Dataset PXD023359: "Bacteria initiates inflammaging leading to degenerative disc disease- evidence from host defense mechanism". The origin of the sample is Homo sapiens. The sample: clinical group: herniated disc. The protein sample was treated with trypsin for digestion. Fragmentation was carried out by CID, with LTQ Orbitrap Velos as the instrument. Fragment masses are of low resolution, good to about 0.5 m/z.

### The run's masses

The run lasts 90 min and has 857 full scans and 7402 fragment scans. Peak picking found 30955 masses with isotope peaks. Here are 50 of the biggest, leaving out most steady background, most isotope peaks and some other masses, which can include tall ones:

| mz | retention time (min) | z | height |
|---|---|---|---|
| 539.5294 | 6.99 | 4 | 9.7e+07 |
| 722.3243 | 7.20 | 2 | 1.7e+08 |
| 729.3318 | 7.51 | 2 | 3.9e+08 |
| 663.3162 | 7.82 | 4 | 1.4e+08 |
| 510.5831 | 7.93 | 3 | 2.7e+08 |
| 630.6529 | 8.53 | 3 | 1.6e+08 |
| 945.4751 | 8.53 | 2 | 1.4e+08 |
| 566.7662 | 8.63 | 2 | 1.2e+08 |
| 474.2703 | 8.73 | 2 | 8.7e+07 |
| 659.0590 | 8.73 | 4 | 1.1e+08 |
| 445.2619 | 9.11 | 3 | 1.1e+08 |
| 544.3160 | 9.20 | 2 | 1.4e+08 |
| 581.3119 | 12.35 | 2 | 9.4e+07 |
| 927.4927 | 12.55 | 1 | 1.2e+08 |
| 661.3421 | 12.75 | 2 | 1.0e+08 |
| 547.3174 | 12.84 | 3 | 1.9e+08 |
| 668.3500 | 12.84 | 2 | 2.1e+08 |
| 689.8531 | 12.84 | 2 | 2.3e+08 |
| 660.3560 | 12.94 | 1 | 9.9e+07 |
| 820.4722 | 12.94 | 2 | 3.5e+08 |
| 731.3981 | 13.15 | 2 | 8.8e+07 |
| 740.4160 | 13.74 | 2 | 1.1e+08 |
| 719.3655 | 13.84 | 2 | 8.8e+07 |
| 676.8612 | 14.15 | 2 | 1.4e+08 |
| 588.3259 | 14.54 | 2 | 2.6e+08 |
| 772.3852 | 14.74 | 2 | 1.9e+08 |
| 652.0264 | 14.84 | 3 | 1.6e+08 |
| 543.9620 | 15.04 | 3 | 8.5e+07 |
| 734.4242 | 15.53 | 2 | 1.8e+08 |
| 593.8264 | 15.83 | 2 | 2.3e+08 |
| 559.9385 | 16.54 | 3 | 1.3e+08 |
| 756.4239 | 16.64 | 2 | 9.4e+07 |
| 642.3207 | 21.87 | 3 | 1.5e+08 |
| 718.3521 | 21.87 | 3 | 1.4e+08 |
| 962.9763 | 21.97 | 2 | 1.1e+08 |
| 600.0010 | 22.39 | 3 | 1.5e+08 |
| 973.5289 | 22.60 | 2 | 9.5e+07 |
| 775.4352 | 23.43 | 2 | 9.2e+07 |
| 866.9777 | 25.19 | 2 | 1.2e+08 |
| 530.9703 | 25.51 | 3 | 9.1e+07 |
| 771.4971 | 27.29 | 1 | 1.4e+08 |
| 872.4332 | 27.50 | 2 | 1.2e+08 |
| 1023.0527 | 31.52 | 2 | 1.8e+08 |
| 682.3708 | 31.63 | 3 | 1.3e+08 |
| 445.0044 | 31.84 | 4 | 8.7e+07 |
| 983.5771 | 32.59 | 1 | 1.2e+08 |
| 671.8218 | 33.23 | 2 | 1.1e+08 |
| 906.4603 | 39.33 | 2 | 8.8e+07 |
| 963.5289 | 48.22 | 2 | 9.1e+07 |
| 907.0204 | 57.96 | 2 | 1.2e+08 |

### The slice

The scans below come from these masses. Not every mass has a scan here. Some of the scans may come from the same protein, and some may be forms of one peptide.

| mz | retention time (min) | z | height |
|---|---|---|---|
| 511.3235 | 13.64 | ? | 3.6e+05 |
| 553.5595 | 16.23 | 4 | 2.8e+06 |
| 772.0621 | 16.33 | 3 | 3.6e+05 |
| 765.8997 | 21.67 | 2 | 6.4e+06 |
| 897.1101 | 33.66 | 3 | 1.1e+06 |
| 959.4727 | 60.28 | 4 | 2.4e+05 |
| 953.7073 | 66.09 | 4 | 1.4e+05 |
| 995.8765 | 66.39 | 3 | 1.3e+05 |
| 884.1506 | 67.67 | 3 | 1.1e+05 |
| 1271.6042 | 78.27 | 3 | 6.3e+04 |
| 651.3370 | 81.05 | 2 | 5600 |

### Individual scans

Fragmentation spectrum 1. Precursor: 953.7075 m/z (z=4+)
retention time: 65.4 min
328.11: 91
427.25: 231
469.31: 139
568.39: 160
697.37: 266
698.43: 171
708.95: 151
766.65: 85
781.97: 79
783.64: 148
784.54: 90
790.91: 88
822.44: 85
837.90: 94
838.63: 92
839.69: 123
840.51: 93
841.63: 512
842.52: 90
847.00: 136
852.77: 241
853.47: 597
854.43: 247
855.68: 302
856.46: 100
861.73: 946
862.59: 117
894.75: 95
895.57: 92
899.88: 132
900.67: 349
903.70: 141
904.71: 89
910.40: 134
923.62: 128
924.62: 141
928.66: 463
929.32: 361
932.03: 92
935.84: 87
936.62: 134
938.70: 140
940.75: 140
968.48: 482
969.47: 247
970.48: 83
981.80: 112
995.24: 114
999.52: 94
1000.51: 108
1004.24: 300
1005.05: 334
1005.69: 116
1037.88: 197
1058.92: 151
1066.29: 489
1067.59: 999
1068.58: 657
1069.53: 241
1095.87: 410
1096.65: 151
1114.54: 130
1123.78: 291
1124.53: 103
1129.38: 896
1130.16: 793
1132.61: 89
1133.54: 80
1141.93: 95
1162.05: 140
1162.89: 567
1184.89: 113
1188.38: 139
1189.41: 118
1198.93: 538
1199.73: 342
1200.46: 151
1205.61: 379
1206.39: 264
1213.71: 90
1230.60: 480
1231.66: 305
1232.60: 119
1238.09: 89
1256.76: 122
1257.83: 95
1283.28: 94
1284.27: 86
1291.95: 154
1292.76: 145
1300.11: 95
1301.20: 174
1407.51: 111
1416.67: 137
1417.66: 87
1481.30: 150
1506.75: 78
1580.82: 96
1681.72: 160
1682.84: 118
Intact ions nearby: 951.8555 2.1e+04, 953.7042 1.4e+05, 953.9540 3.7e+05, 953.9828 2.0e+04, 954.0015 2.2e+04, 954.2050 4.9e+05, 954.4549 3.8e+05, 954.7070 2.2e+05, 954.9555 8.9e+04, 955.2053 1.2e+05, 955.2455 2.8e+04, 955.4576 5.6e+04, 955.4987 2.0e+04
Best match: TPEVTC[+57.0215]VVVDVSHEDPEVQFKWYVDGVEVHNAK
Reliability: 0.99
Explained peaks:
b3 328.11
b4 427.25
y4 469.31
y5 568.39
y6 697.37
y12(2+) 708.95
y8 853.47
y8 iso1 854.43
b22(3+) 861.73
y9 968.48
y9 iso1 969.47
y10 1067.59
y10 iso1 1068.58
y28(3+) 1095.87
y29(3+) 1129.38
b21(2+) or b31(3+) 1198.93
y31(3+) 1205.61
y11 1230.60
y11 iso1 1231.66
b22(2+) 1291.95
y12 1416.67
y12 iso1 1417.66

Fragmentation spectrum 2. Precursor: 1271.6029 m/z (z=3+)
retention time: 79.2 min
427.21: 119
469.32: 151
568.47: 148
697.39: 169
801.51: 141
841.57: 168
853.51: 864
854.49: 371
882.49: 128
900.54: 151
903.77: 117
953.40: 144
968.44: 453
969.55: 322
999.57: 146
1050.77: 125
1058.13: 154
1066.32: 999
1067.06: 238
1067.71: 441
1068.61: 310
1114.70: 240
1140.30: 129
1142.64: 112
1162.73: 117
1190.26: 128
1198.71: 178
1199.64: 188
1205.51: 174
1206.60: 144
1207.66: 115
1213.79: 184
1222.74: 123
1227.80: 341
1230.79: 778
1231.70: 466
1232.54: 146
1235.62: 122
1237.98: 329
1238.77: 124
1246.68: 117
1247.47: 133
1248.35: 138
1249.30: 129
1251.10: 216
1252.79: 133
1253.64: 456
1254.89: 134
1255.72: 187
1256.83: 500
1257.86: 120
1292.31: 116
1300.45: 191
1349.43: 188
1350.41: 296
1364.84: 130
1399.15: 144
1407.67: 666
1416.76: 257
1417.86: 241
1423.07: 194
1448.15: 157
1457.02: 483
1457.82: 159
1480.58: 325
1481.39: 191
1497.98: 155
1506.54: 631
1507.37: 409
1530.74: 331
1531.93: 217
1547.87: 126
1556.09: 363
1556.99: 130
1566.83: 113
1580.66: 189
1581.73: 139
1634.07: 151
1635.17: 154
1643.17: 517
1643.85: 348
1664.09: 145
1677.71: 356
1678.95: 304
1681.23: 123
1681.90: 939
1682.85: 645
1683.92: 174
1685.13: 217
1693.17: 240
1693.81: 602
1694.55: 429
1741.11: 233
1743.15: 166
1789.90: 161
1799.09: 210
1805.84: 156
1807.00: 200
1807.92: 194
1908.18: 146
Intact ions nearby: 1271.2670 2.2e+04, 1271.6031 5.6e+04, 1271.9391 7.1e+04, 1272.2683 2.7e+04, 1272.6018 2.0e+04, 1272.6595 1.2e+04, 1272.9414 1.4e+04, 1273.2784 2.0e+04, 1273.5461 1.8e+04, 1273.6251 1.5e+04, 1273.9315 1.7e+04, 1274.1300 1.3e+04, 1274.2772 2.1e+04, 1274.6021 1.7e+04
Compared with scan 1, the neutral mass is about 0.99 Da heavier. The peaks in common include that scan's y4, y5, y6, y8, y9, y10, y11 and y12.
Best match: TPEVTC[+57.0215]VVVDVSHEDPEVQ[+0.9840]FKWYVDGVEVHNAK
Reliability: 0.65
Next best: another sequence or form, 0.35
Explained peaks:
b4 427.21
y4 469.32
y5 568.47
y6 697.39
y8 853.51
y8 iso1 854.49
y9 968.44
y9 iso1 969.55
y10 1067.71
y10 iso1 1068.61
b21-H2O(2+) 1190.26
y11 1230.79
y11 iso1 1231.70
y32(3+) 1237.98
b22(2+) 1292.31
b23-H2O(2+) 1364.84
y12 1416.76
y12 iso1 1417.86
b25(2+) 1480.58
y28(2+) 1643.17
b29-H2O(2+) 1664.09
y29(2+) 1693.81

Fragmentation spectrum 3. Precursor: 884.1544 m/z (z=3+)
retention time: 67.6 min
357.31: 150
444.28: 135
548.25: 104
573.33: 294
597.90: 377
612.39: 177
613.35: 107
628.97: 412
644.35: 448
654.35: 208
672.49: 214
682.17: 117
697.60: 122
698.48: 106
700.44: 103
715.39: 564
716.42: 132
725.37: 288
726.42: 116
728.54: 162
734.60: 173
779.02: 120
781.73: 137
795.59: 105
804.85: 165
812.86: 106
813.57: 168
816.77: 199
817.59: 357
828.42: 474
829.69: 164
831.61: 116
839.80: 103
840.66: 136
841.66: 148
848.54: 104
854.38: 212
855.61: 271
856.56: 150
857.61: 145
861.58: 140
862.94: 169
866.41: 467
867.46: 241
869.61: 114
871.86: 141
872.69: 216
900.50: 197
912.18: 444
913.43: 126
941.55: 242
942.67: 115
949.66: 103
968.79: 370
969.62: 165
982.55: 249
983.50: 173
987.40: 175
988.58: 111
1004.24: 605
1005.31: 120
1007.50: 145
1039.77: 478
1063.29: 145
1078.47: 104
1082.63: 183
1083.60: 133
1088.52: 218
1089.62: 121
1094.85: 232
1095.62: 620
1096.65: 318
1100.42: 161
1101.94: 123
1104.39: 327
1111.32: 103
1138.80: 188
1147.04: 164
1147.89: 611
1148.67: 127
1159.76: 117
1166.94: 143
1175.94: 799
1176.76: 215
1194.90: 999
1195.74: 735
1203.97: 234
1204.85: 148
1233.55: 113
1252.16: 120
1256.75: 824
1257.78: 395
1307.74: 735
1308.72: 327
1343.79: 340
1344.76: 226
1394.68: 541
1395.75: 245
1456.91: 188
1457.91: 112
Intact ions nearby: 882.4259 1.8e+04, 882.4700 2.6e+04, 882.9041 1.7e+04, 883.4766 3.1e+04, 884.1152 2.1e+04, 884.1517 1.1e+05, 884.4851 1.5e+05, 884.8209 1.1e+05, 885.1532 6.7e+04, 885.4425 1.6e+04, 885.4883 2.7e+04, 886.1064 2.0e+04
Best match: NADPAE[+14.0157]LEQIVLSPAFILAAESLPK
Reliability: 0.60
Next best: NAD[+14.0157]PAELEQIVLSPAFILAAESLPK, 0.20; another sequence or form, 0.20
Explained peaks for the leading candidate:
y3 357.31
y4 444.28
y5 573.33
y12(2+) 628.97
y6 644.35
b12(2+) 654.35
y13(2+) 672.49
y7 715.39
y7 iso1 716.42
b7 725.37
b7 iso1 726.42
y8 828.42
b8 854.38
b16(2+) 855.61
b17(2+) 912.18
y9 941.55
y9 iso1 942.67
b18(2+) 968.79
b9 982.55
b9 iso1 983.50
b19(2+) 1004.24
b20(2+) 1039.77
b10-NH3 1078.47
y10 1088.52
y10 iso1 1089.62
b10 1095.62
b10 iso1 1096.65
b21(2+) 1104.39
b22-H2O(2+) 1138.80
b22(2+) 1147.89
y11 1159.76
y22(2+) 1175.94
y12 1256.75
y12 iso1 1257.78
b12 1307.74
b12 iso1 1308.72
y13 1343.79
y13 iso1 1344.76
b13 1394.68
b13 iso1 1395.75
y14 1456.91
y14 iso1 1457.91

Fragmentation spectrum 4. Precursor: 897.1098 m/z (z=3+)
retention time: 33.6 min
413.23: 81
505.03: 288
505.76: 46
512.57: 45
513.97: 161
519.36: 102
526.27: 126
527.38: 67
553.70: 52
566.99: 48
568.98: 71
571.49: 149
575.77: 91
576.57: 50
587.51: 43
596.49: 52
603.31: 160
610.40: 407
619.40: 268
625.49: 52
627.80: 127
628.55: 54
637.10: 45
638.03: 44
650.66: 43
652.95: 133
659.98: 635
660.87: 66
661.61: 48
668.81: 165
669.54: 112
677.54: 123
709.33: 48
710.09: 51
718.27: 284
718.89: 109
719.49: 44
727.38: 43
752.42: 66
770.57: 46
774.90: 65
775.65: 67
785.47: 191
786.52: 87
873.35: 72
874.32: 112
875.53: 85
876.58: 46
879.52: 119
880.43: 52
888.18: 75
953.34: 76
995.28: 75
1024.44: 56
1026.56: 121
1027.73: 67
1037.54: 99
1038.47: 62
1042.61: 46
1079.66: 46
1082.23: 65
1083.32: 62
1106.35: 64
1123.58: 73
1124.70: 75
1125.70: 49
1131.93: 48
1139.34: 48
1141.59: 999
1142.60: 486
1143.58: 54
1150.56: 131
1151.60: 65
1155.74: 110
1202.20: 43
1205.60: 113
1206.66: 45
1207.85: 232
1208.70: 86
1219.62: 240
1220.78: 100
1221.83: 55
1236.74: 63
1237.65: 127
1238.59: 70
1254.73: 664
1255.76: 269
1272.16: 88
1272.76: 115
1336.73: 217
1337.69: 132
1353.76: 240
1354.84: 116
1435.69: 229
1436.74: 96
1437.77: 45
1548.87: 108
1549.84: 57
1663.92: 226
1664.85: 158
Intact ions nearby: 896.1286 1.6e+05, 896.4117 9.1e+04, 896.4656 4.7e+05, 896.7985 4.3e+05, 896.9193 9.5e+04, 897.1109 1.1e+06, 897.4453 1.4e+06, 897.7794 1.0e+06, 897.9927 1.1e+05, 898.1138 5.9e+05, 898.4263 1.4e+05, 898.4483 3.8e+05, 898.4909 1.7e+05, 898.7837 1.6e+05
Best match: GSAAGPVDEIMLLYPSE[+14.0157]AGC[+57.0215]PVGQTR
Reliability: 0.35
Next best: another sequence or form, 0.65
Explained peaks:
a6 413.23
b12(2+) 571.49
b13(2+) 627.80
y13(2+) 718.27
y14(2+) 774.90
y8 874.32
b10-H2O 879.52
b10-H2O iso1 880.43
b12-H2O 1123.58
b12 1141.59
b12 iso1 1142.60
y22(2+) 1202.20
b24(2+) 1207.85
y23(2+) 1237.65
b13 1254.73
b13 iso1 1255.76
y12 1272.76
y13 1435.69
y13 iso1 1436.74
y14 1548.87
y14 iso1 1549.84

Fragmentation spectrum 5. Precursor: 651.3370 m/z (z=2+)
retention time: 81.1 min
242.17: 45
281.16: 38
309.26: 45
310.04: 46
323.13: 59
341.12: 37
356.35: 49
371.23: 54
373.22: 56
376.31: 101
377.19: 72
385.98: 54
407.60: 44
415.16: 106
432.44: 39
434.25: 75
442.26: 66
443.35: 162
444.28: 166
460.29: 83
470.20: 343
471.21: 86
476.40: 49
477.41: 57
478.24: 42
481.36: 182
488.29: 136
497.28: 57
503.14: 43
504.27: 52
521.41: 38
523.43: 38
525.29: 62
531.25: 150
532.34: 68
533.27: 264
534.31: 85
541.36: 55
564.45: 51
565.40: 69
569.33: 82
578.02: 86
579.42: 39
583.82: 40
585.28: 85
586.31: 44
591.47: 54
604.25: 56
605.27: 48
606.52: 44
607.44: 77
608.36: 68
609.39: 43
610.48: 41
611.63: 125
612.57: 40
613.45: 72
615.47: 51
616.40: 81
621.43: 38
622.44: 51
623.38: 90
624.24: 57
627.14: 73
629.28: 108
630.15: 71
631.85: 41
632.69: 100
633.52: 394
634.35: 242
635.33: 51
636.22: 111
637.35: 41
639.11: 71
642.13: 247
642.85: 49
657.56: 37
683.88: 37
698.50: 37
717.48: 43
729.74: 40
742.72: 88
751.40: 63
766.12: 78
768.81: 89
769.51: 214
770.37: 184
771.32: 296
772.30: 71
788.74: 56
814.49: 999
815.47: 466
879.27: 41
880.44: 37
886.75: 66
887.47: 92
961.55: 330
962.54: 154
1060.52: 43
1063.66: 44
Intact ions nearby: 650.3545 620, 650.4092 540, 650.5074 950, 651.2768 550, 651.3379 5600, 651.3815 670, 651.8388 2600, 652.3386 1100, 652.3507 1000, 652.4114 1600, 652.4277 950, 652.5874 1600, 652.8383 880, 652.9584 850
Best match: GPSVFPLAPC[+57.0215]SR[+14.0157]
Reliability: 0.85
Next best: another sequence or form, 0.15
Explained peaks:
b3 242.17
b4-H2O 323.13
a5 460.29
b5-H2O 470.20
b5-H2O iso1 471.21
y8(2+) 481.36
b5 488.29
y4 533.27
y4 iso1 534.31
b6 585.28
y5 604.25
b7 698.50
y6 717.48
b8-H2O 751.40
b8 769.51
y7 814.49
y7 iso1 815.47
y8 961.55
y8 iso1 962.54
y9 1060.52

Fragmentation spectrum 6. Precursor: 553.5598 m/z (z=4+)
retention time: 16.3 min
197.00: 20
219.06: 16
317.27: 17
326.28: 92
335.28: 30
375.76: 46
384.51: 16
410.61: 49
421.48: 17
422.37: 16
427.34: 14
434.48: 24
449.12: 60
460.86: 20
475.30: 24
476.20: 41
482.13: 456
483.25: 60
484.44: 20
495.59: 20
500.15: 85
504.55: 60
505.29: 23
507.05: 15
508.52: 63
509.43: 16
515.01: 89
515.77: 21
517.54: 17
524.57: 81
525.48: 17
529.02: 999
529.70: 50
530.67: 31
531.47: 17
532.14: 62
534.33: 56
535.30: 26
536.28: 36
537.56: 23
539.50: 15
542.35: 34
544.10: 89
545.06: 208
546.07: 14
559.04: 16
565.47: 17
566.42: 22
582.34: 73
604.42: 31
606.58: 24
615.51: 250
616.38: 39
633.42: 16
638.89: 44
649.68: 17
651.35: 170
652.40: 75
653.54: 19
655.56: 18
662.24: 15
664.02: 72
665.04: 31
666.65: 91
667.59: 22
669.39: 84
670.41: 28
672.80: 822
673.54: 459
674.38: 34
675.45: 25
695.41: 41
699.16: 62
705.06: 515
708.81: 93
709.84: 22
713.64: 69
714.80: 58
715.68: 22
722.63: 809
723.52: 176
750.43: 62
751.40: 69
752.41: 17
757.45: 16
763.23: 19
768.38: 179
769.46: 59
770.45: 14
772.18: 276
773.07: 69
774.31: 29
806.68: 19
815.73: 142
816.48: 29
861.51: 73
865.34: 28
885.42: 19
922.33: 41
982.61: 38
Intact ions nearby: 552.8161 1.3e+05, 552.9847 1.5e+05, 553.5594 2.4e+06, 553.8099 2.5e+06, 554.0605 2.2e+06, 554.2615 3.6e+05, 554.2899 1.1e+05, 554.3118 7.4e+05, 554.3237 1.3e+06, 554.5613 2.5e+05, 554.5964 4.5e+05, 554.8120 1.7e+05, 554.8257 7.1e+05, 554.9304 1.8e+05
Best match: VPTANVSVVDLTC[+57.0215]RLE[+14.0157]KPAK
Reliability: 0.55
Next best: VPTANVSVVDLTC[+57.0215]R[+14.0157]LEKPAK, 0.20; VPTANVSVVDLTC[+57.0215]RLEK[+14.0157]PAK, 0.10; another sequence or form, 0.15
Explained peaks for the leading candidate:
y12(3+) 482.13
y13(3+) 515.01
y14(3+) 544.10
b6 582.34
y10(2+) 615.51
b7-H2O 651.35
b7 669.39
b7 iso1 670.41
y11(2+) 672.80
y19(3+) 705.06
y12(2+) 722.63
b8-H2O 750.43
b8 768.38
b8 iso1 769.46
y13(2+) 772.18
y14(2+) 815.73
b10 982.61

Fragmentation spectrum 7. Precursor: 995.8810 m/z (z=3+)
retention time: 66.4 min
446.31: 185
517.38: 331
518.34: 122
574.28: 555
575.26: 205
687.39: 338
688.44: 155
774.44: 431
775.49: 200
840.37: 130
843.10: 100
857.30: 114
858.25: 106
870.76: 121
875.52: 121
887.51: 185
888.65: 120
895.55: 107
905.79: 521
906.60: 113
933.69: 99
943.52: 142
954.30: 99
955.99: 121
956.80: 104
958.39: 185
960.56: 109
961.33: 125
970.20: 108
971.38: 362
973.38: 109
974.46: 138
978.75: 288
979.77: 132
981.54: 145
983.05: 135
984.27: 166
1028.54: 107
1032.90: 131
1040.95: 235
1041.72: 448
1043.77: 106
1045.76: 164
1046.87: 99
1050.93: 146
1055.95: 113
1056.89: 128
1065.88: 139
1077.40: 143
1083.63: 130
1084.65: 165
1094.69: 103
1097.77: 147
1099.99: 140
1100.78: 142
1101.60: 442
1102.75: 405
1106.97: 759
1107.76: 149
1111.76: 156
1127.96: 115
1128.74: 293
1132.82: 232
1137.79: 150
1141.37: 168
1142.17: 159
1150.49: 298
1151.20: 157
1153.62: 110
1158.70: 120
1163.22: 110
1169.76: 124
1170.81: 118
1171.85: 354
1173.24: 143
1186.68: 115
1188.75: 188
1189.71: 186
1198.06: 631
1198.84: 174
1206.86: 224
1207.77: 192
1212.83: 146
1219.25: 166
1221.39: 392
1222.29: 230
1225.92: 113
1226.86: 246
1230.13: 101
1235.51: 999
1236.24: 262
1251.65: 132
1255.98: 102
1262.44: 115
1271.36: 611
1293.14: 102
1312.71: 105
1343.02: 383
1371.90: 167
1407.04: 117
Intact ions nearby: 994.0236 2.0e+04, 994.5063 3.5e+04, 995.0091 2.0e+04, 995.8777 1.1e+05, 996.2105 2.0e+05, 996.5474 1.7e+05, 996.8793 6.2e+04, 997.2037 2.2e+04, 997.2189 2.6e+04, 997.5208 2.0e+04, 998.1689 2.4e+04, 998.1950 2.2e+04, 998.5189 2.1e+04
Best match: SSTSPTTNVLLSPLSVATALSALSLGAE[+14.0157]QR
Reliability: 0.85
Next best: another sequence or form, 0.15
Explained peaks:
y3 446.31
y4 517.38
y4 iso1 518.34
y5 574.28
y5 iso1 575.26
y6 687.39
y6 iso1 688.44
y7 774.44
y7 iso1 775.49
b9 875.52
y8 887.51
y8 iso1 888.65
b19-H2O(2+) 905.79
a10 960.56
b20(2+) 971.38
y10-NH3 1028.54
b11-H2O 1083.63
b11 1101.60
b23(2+) 1106.97
y11 1158.70
b25(2+) 1206.86
b26(2+) 1235.51
y13-H2O or y26(2+) 1312.71

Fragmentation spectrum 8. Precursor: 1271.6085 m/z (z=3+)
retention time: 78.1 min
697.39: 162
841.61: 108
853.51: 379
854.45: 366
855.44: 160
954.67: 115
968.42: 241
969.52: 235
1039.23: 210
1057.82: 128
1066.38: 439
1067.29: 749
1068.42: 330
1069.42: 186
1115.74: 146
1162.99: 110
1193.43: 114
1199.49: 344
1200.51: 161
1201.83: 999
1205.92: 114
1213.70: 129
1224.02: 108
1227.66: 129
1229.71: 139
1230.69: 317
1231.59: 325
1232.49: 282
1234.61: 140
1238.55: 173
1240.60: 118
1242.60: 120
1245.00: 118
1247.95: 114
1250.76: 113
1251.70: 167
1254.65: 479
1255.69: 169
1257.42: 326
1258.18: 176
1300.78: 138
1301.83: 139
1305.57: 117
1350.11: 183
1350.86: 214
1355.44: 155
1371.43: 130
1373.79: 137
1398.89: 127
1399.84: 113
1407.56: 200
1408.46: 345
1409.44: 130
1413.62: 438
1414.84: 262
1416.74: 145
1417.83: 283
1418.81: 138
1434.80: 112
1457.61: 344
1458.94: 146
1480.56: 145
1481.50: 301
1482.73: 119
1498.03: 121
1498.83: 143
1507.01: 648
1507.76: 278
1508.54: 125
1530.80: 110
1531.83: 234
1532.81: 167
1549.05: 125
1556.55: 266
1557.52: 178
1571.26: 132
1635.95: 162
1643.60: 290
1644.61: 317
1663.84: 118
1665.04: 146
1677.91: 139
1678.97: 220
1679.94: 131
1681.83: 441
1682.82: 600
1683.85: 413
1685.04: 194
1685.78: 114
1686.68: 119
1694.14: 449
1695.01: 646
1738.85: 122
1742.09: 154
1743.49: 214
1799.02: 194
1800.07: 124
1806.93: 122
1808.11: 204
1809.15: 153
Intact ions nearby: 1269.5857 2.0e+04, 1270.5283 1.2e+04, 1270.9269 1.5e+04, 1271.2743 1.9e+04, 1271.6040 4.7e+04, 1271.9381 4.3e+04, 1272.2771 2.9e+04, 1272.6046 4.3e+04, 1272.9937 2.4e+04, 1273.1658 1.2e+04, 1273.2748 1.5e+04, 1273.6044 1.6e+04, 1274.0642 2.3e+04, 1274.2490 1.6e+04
Compared with scan 1, this peptide measures about 1.00 Da heavier. The peaks in common include scan 1's y6, y8, y9, y10, y11 and y12.
Best match: TPEVTC[+57.0215]VVVDVSHEDPEVQ[+0.9840]FKWYVDGVEVHNAK
Reliability: 0.55
Next best: TPEVTC[+57.0215]VVVDVSHEDPEVQFKWYVDGVEVHN[+0.9840]AK, 0.05; another sequence or form, 0.40
Explained peaks for the leading candidate:
y6 697.39
y8 853.51
y9 968.42
y10 1067.29
y10 iso1 1068.42
y11 1230.69
b23(2+) 1373.79
y12 1416.74
b25(2+) 1480.56
y28(2+) 1643.60
y29(2+) 1694.14
y30(2+) 1743.49
y31(2+) 1808.11

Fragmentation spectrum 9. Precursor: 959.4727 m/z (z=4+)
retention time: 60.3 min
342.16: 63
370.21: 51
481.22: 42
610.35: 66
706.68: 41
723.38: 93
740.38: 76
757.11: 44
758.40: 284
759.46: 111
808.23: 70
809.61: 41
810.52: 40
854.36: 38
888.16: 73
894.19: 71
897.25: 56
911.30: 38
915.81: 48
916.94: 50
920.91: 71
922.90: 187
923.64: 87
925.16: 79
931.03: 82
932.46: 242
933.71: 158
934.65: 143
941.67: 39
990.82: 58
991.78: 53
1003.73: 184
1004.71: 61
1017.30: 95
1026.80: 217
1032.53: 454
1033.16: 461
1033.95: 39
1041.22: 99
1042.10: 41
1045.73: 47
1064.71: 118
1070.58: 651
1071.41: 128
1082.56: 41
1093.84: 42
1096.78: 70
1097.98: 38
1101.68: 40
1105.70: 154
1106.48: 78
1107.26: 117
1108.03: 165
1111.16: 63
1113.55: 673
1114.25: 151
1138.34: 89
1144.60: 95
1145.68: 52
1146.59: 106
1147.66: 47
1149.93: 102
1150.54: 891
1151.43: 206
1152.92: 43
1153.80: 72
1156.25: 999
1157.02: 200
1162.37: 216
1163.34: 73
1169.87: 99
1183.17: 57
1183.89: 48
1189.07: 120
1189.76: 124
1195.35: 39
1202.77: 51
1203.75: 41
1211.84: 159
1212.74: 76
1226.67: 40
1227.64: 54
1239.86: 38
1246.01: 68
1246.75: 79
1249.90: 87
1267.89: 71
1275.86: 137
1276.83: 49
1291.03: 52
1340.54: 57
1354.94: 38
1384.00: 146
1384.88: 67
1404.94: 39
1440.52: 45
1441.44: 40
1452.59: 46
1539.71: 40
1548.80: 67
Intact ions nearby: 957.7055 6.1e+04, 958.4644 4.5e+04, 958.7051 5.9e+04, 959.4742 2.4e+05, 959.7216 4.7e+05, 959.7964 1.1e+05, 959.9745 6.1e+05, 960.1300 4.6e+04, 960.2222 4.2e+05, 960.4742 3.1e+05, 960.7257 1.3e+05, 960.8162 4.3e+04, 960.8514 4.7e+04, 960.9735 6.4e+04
Best match: VGNVQELSELSEQVLETLHDAMHETLC[+71.0371]PGVTDAAK
Reliability: 0.90
Explained peaks:
b4 370.21
b5-NH3 481.22
b6-NH3 610.35
b7-NH3 723.38
y8 758.40
y8 iso1 759.46
y25(3+) 922.90
b25(3+) 931.03
y9 932.46
y27(3+) 1003.73
b27(3+) or y28-H2O(3+) 1026.80
y19(2+) 1041.22
y29(3+) 1070.58
y20(2+) 1105.70
y30(3+) 1113.55
b31(3+) 1144.60
y11 1146.59
y11 iso1 1147.66
y31(3+) 1156.25
y21(2+) 1162.37
y32(3+) 1189.07
y22(2+) 1211.84
y23(2+) or y12 1275.86
y25(2+) 1384.00

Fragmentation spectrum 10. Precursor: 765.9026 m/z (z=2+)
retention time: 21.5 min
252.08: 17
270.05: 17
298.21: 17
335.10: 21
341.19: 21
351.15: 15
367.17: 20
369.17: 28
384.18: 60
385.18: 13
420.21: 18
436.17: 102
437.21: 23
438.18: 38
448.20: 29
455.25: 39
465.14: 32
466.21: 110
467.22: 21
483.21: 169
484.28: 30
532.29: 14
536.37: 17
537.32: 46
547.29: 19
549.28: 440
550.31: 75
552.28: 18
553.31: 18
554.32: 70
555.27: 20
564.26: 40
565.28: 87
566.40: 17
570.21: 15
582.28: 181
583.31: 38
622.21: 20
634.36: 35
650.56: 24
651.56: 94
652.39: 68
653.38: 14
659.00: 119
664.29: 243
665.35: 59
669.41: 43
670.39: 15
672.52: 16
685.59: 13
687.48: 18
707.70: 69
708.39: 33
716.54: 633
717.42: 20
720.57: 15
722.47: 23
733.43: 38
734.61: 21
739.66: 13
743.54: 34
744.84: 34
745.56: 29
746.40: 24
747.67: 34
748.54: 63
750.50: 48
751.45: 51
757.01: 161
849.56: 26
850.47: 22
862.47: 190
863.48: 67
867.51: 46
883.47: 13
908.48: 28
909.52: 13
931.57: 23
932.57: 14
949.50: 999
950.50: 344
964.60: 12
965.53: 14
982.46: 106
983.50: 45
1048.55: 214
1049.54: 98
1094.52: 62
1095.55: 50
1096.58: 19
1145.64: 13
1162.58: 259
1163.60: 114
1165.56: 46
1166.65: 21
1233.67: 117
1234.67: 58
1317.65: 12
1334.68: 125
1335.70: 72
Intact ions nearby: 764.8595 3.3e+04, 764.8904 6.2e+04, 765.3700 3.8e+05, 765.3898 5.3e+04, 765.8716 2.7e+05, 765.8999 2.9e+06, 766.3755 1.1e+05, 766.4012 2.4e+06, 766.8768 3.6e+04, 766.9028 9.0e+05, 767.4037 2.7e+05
Best match: VPTANVSVVDLTC[+57.0215]R
Reliability: 0.99
Explained peaks:
y2 335.10
a4 341.19
b4 369.17
y3 436.17
y3 iso1 437.21
a5 455.25
b5-NH3 466.21
b5-NH3 iso1 467.22
b5 483.21
b5 iso1 484.28
y4 549.28
y4 iso1 550.31
a6 554.32
b6-H2O 564.26
b6-NH3 565.28
b6-NH3 iso1 566.40
b6 582.28
b6 iso1 583.31
y12-H2O(2+) 659.00
y5 664.29
y5 iso1 665.35
b7 669.41
b7 iso1 670.39
y13(2+) 716.54
b8-H2O 750.50
b8-NH3 751.45
prec-H2O(2+) 757.01
b9-H2O 849.56
y7 862.47
y7 iso1 863.48
b9 867.51
y8 949.50
y8 iso1 950.50
b10 982.46
b10 iso1 983.50
y9 1048.55
y9 iso1 1049.54
y10 1162.58
y10 iso1 1163.60
y11 1233.67
y11 iso1 1234.67
y12 1334.68
y12 iso1 1335.70

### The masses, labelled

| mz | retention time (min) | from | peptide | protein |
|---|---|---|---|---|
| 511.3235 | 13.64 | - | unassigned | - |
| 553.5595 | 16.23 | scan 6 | VPTANVSVVDLTC[+57.0215]RLE[+14.0157]KPAK (site uncertain) | GAPDH |
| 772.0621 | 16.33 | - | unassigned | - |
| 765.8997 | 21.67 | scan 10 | VPTANVSVVDLTC[+57.0215]R | GAPDH |
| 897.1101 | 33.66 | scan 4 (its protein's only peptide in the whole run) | GSAAGPVDEIMLLYPSE[+14.0157]AGC[+57.0215]PVGQTR (only a guess) | STARD9, if the peptide is right (rests on one peptide) |
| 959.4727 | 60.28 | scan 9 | VGNVQELSELSEQVLETLHDAMHETLC[+71.0371]PGVTDAAK | COL6A3 |
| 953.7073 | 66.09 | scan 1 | TPEVTC[+57.0215]VVVDVSHEDPEVQFKWYVDGVEVHNAK | IGHG3 |
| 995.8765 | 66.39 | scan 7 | SSTSPTTNVLLSPLSVATALSALSLGAE[+14.0157]QR | SERPINF1 |
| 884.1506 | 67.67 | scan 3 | NADPAE[+14.0157]LEQIVLSPAFILAAESLPK (site uncertain) | COL6A3 |
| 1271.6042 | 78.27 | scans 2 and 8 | TPEVTC[+57.0215]VVVDVSHEDPEVQ[+0.9840]FKWYVDGVEVHNAK (uncertain) | IGHG3, if the peptide is right |
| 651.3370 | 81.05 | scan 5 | GPSVFPLAPC[+57.0215]SR[+14.0157] | IGHG3 (or a close relative) |

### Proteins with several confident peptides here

- Scans 1 and 5: 2 peptides of Immunoglobulin heavy constant gamma 3 (IGHG3, P01860). These scans cover residues 5-16 and 186-218 of its 446 residues. 1 of the peptides could also come from a close relative. Scans 2 and 8 may belong here too.
- Scans 3 and 9: 2 peptides of Collagen alpha-3(VI) chain (COL6A3, P12111). These scans cover residues 977-1001 and 1799-1833 of its 3177 residues.
- Scans 6 and 10: 2 peptides of Glyceraldehyde-3-phosphate dehydrogenase (GAPDH, P04406). These scans cover residues 235-254 of its 335 residues.